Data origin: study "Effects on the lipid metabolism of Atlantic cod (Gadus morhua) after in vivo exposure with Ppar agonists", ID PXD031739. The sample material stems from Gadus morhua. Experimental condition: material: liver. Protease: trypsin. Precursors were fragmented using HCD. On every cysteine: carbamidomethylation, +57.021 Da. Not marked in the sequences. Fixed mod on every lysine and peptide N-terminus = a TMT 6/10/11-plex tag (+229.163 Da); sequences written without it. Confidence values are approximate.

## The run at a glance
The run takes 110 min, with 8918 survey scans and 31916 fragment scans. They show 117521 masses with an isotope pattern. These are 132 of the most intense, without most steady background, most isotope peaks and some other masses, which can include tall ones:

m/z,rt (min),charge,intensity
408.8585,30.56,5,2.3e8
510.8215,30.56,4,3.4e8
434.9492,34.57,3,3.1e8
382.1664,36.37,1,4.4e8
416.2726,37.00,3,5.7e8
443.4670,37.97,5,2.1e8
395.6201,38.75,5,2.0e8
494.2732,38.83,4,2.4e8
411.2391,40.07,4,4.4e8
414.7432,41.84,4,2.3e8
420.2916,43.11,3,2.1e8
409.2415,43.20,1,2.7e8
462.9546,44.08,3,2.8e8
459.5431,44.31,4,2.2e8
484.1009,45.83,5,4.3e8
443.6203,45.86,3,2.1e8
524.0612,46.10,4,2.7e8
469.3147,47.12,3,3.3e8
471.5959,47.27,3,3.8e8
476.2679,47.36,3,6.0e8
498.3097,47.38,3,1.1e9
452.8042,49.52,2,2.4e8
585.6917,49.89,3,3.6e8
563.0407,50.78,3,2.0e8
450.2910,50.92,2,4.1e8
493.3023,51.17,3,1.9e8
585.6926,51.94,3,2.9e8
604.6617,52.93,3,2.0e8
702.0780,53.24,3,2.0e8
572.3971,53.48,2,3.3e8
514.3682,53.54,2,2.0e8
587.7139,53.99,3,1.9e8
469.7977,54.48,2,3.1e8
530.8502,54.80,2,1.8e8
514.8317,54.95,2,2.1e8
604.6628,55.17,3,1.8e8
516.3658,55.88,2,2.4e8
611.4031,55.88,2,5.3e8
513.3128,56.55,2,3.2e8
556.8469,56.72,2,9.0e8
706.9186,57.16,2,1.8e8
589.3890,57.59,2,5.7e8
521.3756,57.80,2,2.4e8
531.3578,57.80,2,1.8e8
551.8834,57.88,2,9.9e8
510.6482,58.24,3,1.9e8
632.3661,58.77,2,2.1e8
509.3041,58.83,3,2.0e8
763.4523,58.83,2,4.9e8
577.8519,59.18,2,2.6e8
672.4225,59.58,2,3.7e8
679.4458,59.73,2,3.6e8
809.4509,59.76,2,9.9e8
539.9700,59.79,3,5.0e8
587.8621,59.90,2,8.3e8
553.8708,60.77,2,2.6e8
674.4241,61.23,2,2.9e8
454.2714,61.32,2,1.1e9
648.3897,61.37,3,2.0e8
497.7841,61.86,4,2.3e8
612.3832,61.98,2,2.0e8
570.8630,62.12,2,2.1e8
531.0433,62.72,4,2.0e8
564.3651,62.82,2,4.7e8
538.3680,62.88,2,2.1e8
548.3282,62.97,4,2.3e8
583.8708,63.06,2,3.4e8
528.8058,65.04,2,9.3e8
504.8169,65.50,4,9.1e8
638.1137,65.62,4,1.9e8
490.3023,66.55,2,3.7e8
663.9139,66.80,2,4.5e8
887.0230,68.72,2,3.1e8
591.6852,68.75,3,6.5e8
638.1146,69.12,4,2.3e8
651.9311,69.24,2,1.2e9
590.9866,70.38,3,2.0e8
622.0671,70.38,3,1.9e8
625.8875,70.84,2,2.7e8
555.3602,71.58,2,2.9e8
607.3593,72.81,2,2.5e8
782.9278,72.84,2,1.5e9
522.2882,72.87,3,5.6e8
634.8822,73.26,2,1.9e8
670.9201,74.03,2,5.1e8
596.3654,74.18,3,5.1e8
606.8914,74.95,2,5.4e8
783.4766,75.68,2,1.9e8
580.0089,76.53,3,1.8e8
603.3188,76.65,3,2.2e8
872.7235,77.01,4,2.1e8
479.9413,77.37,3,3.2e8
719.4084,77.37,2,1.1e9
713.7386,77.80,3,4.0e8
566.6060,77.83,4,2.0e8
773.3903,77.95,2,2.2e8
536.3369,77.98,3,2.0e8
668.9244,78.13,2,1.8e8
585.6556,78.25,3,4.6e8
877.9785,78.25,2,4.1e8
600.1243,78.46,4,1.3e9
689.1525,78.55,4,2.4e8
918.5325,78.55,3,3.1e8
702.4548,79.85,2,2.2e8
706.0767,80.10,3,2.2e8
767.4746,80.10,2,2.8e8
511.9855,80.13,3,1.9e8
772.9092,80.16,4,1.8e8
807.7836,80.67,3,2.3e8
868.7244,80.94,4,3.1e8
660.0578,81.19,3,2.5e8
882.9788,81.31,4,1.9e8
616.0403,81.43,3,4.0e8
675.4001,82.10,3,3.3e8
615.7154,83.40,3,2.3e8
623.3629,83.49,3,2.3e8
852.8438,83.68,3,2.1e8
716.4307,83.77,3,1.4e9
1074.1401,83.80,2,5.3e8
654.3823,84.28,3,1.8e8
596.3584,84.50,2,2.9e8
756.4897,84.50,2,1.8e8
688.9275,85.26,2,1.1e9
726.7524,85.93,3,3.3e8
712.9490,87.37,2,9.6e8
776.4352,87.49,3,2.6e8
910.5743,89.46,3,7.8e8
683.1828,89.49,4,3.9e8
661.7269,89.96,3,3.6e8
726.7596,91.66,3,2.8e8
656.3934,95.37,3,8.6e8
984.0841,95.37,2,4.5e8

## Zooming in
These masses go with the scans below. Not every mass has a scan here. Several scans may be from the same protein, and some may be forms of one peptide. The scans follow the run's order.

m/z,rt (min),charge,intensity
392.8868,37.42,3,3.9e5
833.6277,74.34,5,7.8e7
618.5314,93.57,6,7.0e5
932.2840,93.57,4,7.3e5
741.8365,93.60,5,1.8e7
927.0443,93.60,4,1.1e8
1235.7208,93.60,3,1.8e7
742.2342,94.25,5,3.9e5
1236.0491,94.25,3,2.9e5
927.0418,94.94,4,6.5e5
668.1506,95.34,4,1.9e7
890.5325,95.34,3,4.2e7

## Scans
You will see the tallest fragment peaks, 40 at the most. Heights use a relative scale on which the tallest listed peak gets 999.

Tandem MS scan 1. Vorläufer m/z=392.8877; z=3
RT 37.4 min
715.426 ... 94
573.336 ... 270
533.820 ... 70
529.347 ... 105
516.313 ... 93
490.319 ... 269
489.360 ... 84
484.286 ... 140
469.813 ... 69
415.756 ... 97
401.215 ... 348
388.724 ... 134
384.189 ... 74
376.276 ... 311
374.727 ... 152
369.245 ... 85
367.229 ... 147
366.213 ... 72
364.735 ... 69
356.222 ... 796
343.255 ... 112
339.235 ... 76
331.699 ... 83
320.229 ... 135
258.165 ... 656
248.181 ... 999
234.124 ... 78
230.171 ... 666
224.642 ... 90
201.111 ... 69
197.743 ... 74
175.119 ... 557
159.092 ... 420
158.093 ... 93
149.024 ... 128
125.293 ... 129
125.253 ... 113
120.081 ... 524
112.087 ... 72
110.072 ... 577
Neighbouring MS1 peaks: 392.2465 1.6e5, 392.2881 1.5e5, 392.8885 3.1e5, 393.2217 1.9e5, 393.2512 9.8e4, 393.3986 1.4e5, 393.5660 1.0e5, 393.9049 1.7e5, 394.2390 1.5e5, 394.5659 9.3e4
Assignments: 175.119 [y1 +R], 401.215 [y3 +PE], 201.111 [y3^2], 388.724 [b4^2], 158.093 [y1-17], 384.189 [y3-17], 516.313 [b2-17], 258.165 [b2-18^2], 573.336 [b3-17], 112.087 [imm R-17], 120.081 [imm F], 159.092 [imm W], 230.171 [tag ion]
Sequences that fit:
  RFGWPER - 0.70
Source protein: C-type lectin domain-containing protein (A0A8C5ACS5), if the peptide is right

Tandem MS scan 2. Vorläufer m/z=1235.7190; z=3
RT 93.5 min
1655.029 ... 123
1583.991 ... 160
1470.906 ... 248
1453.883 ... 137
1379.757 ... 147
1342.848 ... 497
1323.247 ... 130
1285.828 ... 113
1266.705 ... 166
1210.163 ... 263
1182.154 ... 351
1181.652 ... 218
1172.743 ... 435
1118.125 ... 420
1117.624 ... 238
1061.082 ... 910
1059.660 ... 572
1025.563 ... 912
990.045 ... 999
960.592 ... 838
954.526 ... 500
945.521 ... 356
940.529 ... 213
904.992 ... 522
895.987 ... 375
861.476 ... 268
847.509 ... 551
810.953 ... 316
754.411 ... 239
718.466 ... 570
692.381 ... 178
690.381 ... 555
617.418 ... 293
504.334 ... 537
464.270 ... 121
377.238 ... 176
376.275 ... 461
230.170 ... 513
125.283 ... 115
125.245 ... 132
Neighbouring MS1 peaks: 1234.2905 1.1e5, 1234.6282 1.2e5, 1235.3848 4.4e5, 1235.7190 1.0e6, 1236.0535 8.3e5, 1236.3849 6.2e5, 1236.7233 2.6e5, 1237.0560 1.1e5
Assignments: 376.275 [y1 +K], 504.334 [y2 +Q], 617.418 [y3 +L], 718.466 [y4 +T], 847.509 [y5 +E], 960.592 [y6 +L], 1059.660 [y7 +V], 1172.743 [y8 +L], 1285.828 [y9 +L], 1342.848 [y10 +G], 1470.906 [y11 +Q], 1583.991 [y12 +L], 1655.029 [y13 +A], 377.238 [b1 +F], 464.270 [b2 +S], 692.381 [b4 +VE], 1379.757 [b8], 690.381 [b8^2], 754.411 [b9^2 +Q], 810.953 [b10^2 +L], 861.476 [b11^2 +T], 904.992 [b12^2 +S], 954.526 [b13^2 +V], 990.045 [b14^2 +A], 1025.563 [b15^2 +A], 1061.082 [b16^2 +A], 1117.624 [b17^2 +L], 1181.652 [b18^2 +Q], 1210.163 [b19^2 +G], 1266.705 [b20^2 +L], 1323.247 [b21^2 +L], 1453.883 [y11-17], 895.987 [b12-18^2], 945.521 [b13-18^2], 230.170 [tag ion], 1118.125 [b17^2+i], 1182.154 [b18^2+i]
Sequences that fit:
  FSVETNKDQLTSVAAALQGLLVLETLQK with an M+1 precursor - 0.99
Source protein: C-type lectin domain-containing protein (A0A8C5ACS5)

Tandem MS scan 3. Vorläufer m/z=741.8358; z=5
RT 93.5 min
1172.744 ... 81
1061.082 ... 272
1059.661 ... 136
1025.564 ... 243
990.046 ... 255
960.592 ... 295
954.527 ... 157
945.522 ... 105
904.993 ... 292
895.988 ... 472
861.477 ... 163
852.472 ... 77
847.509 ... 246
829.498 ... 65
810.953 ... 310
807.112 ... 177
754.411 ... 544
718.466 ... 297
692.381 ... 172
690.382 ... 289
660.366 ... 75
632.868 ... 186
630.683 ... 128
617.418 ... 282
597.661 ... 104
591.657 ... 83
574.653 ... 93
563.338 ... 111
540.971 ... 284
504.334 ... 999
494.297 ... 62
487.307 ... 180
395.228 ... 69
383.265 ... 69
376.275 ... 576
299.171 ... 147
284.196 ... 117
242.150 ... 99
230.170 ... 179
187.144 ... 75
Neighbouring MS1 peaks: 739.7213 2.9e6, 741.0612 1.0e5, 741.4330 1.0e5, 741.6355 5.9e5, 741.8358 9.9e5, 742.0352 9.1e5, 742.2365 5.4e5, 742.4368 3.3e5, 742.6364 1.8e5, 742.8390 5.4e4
Assignments: 376.275 [y1 +K], 504.334 [y2 +Q], 617.418 [y3 +L], 718.466 [y4 +T], 847.509 [y5 +E], 960.592 [y6 +L], 1059.661 [y7 +V], 1172.744 [y8 +L], 563.338 [b3 +FSV], 692.381 [b4 +E], 632.868 [b7^2 +TNK], 690.382 [b8^2 +D], 754.411 [b9^2 +Q], 810.953 [b10^2 +L], 861.477 [b11^2 +T], 904.993 [b12^2 +S], 954.527 [b13^2 +V], 990.046 [b14^2 +A], 1025.564 [b15^2 +A], 1061.082 [b16^2 +A], 487.307 [y2-17], 829.498 [y5-18], 852.472 [b11-18^2], 895.988 [b12-18^2], 945.522 [b13-18^2], 242.150 [int. QL], 284.196 [int. GLL], 299.171 [int. LQG], 383.265 [int. GLLV], 230.170 [tag ion]
Sequences that fit:
  FSVETNKDQLTSVAAALQGLLVLETLQK with an M+1 precursor - 0.98
Source protein: C-type lectin domain-containing protein (A0A8C5ACS5)

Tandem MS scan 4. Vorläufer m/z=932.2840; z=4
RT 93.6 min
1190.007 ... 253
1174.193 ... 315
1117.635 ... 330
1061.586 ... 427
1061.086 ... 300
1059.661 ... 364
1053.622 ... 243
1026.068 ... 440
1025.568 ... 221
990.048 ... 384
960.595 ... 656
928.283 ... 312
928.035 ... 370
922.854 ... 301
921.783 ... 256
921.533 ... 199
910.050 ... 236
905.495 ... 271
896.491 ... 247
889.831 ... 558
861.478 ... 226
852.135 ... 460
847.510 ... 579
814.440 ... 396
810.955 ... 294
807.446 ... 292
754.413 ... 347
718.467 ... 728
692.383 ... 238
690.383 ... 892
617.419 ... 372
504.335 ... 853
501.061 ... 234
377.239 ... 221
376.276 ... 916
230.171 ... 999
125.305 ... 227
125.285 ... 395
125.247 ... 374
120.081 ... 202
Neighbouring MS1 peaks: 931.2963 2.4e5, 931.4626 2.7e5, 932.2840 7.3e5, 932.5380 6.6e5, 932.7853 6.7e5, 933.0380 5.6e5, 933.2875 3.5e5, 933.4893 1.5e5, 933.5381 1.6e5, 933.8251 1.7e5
Assignments: none
Sequences that fit: none found

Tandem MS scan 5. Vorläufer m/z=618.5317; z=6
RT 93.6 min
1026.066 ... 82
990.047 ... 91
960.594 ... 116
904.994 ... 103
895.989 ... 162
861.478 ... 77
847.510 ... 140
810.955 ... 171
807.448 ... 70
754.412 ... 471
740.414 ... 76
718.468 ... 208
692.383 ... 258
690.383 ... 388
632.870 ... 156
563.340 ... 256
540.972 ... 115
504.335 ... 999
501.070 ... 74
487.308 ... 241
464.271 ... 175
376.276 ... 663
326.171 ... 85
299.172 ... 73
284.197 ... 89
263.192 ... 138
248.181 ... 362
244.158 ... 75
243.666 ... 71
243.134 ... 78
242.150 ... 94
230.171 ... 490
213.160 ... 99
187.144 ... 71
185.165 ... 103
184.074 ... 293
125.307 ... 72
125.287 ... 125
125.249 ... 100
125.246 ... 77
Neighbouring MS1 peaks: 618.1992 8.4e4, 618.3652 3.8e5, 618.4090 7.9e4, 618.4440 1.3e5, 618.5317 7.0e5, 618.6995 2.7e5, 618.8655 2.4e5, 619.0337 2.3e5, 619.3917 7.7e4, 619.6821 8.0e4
Assignments: 376.276 [y1 +K], 504.335 [y2 +Q], 718.468 [y4 +TL], 847.510 [y5 +E], 960.594 [y6 +L], 464.271 [b2 +FS], 563.340 [b3 +V], 692.383 [b4 +E], 632.870 [b7^2 +TNK], 690.383 [b8^2 +D], 754.412 [b9^2 +Q], 810.955 [b10^2 +L], 861.478 [b11^2 +T], 904.994 [b12^2 +S], 990.047 [b14^2 +VA], 487.308 [y2-17], 244.158 [y2-17^2], 895.989 [b12-18^2], 185.165 [int. LV-28], 213.160 [int. LV], 242.150 [int. QL], 243.134 [int. LE], 284.197 [int. GLL], 299.172 [int. LQG], 230.171 [tag ion]
Sequences that fit:
  FSVETNKDQLTSVAAALQGLLVLETLQK with an M+2 precursor - 0.98
Source protein: C-type lectin domain-containing protein (A0A8C5ACS5)

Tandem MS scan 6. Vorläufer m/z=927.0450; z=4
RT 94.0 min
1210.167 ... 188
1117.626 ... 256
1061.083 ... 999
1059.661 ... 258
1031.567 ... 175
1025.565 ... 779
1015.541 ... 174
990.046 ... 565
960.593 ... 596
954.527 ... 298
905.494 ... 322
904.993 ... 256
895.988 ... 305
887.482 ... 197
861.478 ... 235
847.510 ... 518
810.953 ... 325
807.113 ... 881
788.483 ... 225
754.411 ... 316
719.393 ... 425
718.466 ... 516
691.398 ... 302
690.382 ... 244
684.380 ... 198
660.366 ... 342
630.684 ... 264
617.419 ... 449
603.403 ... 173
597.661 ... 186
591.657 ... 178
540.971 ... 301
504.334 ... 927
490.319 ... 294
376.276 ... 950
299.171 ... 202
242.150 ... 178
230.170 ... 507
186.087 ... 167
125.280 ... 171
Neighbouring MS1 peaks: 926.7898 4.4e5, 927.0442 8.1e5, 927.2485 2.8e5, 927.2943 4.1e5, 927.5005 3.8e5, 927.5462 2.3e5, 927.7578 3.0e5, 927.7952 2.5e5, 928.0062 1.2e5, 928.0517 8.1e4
Assignments: 376.276 [y1 +K], 504.334 [y2 +Q], 617.419 [y3 +L], 718.466 [y4 +T], 847.510 [y5 +E], 960.593 [y6 +L], 1059.661 [y7 +V], 690.382 [b8^2], 754.411 [b9^2 +Q], 810.953 [b10^2 +L], 861.478 [b11^2 +T], 904.993 [b12^2 +S], 954.527 [b13^2 +V], 990.046 [b14^2 +A], 1025.565 [b15^2 +A], 1061.083 [b16^2 +A], 1117.626 [b17^2 +L], 1210.167 [b19^2 +QG], 895.988 [b12-18^2], 186.087 [int. QG], 242.150 [int. QL], 299.171 [int. LQG], 230.170 [tag ion], 905.494 [b12^2+i]
Sequences that fit:
  FSVETNKDQLTSVAAALQGLLVLETLQK with an M+1 precursor - 0.99
Source protein: C-type lectin domain-containing protein (A0A8C5ACS5)

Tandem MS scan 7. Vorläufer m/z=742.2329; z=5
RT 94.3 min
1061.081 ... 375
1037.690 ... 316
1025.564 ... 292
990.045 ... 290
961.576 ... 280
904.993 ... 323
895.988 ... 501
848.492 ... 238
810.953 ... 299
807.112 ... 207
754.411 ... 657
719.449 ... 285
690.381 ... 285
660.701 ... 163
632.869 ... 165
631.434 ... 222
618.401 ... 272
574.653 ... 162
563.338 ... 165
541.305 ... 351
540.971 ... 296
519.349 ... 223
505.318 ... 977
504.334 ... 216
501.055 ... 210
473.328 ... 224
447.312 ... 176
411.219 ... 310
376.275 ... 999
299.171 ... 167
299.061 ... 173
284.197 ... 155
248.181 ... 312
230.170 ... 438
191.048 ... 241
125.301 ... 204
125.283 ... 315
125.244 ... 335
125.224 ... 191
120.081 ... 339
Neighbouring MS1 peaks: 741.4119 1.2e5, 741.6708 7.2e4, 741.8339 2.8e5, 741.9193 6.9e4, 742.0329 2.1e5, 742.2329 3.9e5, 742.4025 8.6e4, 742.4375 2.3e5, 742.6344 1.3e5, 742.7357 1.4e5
Assignments: 376.275 [y1 +K], 505.318 [y2 +Q(deam)], 618.401 [y3 +L], 719.449 [y4 +T], 848.492 [y5 +E], 961.576 [y6 +L], 563.338 [b3 +FSV], 632.869 [b7^2], 690.381 [b8^2 +D], 754.411 [b9^2 +Q], 810.953 [b10^2 +L], 904.993 [b12^2 +TS], 990.045 [b14^2 +VA], 1025.564 [b15^2 +A], 1061.081 [b16^2 +A], 895.988 [b12-18^2], 284.197 [int. GLL], 299.171 [int. LQG], 120.081 [imm F], 230.170 [tag ion]
Sequences that fit:
  FSVETNKDQLTSVAAALQGLLVLETLQ(deam)K with an M+2 precursor - 0.90
Source protein: C-type lectin domain-containing protein (A0A8C5ACS5)

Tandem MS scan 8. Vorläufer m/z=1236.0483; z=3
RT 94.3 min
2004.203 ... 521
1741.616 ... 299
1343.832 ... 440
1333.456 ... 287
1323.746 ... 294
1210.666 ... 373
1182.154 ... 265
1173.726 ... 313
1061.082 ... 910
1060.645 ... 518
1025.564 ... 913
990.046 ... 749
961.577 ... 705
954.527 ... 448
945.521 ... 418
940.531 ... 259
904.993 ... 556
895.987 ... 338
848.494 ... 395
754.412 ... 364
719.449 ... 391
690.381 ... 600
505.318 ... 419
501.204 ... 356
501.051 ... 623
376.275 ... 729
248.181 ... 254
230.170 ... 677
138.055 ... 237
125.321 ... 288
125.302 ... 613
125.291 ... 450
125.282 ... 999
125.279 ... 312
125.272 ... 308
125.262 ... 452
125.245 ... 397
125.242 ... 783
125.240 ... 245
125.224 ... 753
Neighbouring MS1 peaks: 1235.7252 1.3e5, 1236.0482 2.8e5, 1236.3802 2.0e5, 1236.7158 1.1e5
Assignments: 376.275 [y1 +K], 505.318 [y2 +Q(deam)], 719.449 [y4 +TL], 848.494 [y5 +E], 961.577 [y6 +L], 1060.645 [y7 +V], 1173.726 [y8 +L], 1343.832 [y10 +GL], 690.381 [b8^2], 754.412 [b9^2 +Q], 904.993 [b12^2 +LTS], 954.527 [b13^2 +V], 990.046 [b14^2 +A], 1025.564 [b15^2 +A], 1061.082 [b16^2 +A], 895.987 [b12-18^2], 945.521 [b13-18^2], 230.170 [tag ion]
Sequences that fit:
  FSVETNKDQLTSVAAALQGLLVLETLQ(deam)K with an M+1 precursor - 0.90
Source protein: C-type lectin domain-containing protein (A0A8C5ACS5)

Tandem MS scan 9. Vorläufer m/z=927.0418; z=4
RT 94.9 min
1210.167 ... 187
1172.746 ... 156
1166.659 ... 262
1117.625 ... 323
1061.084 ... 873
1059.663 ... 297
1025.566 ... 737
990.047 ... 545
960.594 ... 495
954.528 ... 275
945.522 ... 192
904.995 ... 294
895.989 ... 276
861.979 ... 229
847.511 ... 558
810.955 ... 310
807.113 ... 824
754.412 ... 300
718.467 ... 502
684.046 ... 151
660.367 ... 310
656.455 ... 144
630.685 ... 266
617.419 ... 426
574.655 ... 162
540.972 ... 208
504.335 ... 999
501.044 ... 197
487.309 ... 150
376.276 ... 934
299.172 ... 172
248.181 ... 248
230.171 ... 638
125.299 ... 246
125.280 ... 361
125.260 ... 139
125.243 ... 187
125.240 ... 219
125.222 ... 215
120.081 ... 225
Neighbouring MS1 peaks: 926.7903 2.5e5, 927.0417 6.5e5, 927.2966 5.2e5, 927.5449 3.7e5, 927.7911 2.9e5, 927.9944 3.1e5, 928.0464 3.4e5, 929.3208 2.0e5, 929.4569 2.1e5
Assignments: 376.276 [y1 +K], 504.335 [y2 +Q], 617.419 [y3 +L], 718.467 [y4 +T], 847.511 [y5 +E], 960.594 [y6 +L], 1059.663 [y7 +V], 1172.746 [y8 +L], 754.412 [b9^2], 810.955 [b10^2 +L], 904.995 [b12^2 +TS], 954.528 [b13^2 +V], 990.047 [b14^2 +A], 1025.566 [b15^2 +A], 1061.084 [b16^2 +A], 1117.625 [b17^2 +L], 1210.167 [b19^2 +QG], 487.309 [y2-17], 895.989 [b12-18^2], 945.522 [b13-18^2], 299.172 [int. LQG], 120.081 [imm F], 230.171 [tag ion]
Sequences that fit:
  FSVETNKDQLTSVAAALQGLLVLETLQK with an M+1 precursor - 0.99
Source protein: C-type lectin domain-containing protein (A0A8C5ACS5)

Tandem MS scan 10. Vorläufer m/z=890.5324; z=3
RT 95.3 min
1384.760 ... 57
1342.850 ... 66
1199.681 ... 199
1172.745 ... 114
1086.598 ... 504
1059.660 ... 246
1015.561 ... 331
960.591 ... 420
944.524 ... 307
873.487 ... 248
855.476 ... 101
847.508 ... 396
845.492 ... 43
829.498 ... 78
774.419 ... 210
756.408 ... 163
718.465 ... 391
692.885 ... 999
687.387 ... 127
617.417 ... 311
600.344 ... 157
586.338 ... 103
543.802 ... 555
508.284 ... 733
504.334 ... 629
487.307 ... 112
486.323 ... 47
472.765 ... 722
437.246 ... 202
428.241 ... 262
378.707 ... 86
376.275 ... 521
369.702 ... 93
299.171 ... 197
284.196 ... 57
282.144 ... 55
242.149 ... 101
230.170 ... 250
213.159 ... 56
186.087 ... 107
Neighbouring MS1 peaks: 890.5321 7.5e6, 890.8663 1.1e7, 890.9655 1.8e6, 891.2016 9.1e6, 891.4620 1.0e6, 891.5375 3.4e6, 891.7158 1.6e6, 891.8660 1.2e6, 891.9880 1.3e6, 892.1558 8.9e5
Assignments: 376.275 [y1 +K], 504.334 [y2 +Q], 617.417 [y3 +L], 718.465 [y4 +T], 847.508 [y5 +E], 960.591 [y6 +L], 1059.660 [y7 +V], 1172.745 [y8 +L], 1342.850 [y10 +GL], 586.338 [b3 +DQL], 687.387 [b4 +T], 774.419 [b5 +S], 873.487 [b6 +V], 944.524 [b7 +A], 1015.561 [b8 +A], 1086.598 [b9 +A], 1199.681 [b10 +L], 1384.760 [b12 +QG], 486.323 [y2-18], 487.307 [y2-17], 829.498 [y5-18], 756.408 [b5-18], 855.476 [b6-18], 845.492 [a6], 186.087 [int. QG], 213.159 [int. LV], 242.149 [int. QL], 284.196 [int. GLL], 299.171 [int. LQG], 230.170 [tag ion]
Sequences that fit:
  DQLTSVAAALQGLLVLETLQK - 0.99
Source protein: C-type lectin domain-containing protein (A0A8C5ACS5)

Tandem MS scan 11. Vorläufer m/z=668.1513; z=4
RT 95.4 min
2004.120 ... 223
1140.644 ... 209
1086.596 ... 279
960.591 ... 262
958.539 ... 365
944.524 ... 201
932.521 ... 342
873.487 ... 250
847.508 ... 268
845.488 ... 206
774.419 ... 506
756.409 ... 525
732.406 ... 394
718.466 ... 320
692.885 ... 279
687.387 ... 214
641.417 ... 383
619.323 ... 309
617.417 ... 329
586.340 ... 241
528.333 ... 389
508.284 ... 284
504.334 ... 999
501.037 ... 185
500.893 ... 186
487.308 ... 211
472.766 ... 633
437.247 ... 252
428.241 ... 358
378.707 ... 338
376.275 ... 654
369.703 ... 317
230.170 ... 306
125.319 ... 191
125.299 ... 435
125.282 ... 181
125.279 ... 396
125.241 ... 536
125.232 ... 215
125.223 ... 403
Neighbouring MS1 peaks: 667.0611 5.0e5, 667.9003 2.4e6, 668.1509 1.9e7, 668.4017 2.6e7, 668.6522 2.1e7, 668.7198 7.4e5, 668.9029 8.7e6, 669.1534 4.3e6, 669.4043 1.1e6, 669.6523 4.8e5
Same neutral mass as scan 10, in a different charge state and at about the same time. Recurring here: scan 10's b7, b9, y1, y2, y3, y4, y5 and y6.
Assignments: 376.275 [y1 +K], 504.334 [y2 +Q], 617.417 [y3 +L], 718.466 [y4 +T], 847.508 [y5 +E], 960.591 [y6 +L], 586.340 [b3 +DQL], 687.387 [b4 +T], 774.419 [b5 +S], 873.487 [b6 +V], 944.524 [b7 +A], 1086.596 [b9 +AA], 487.308 [y2-17], 756.409 [b5-18], 845.488 [a6], 230.170 [tag ion]
Sequences that fit:
  DQLTSVAAALQGLLVLETLQK - 0.99
Source protein: C-type lectin domain-containing protein (A0A8C5ACS5)

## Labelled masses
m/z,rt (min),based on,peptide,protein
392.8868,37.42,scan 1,RFGWPER (uncertain),"C-type lectin domain-containing protein (A0A8C5ACS5), if the peptide is right"
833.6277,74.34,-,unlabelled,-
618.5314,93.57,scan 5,FSVETNKDQLTSVAAALQGLLVLETLQK with an M+2 precursor,C-type lectin domain-containing protein (A0A8C5ACS5)
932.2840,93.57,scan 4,unlabelled,-
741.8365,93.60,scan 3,FSVETNKDQLTSVAAALQGLLVLETLQK with an M+1 precursor,C-type lectin domain-containing protein (A0A8C5ACS5)
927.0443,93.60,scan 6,FSVETNKDQLTSVAAALQGLLVLETLQK with an M+1 precursor,C-type lectin domain-containing protein (A0A8C5ACS5)
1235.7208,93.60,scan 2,FSVETNKDQLTSVAAALQGLLVLETLQK with an M+1 precursor,C-type lectin domain-containing protein (A0A8C5ACS5)
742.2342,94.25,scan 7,FSVETNKDQLTSVAAALQGLLVLETLQ(deam)K with an M+2 precursor,C-type lectin domain-containing protein (A0A8C5ACS5)
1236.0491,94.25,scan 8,FSVETNKDQLTSVAAALQGLLVLETLQ(deam)K with an M+1 precursor,C-type lectin domain-containing protein (A0A8C5ACS5)
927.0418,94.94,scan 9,FSVETNKDQLTSVAAALQGLLVLETLQK with an M+1 precursor,C-type lectin domain-containing protein (A0A8C5ACS5)
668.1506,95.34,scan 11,DQLTSVAAALQGLLVLETLQK,C-type lectin domain-containing protein (A0A8C5ACS5)
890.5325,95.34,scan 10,DQLTSVAAALQGLLVLETLQK,C-type lectin domain-containing protein (A0A8C5ACS5)

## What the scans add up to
- Scans 2, 3, 5, 6, 7, 8, 9, 10 and 11: 2 peptides of C-type lectin domain-containing protein (A0A8C5ACS5). These scans cover residues 219-246 of its 681 residues. Scan 1 may belong here too.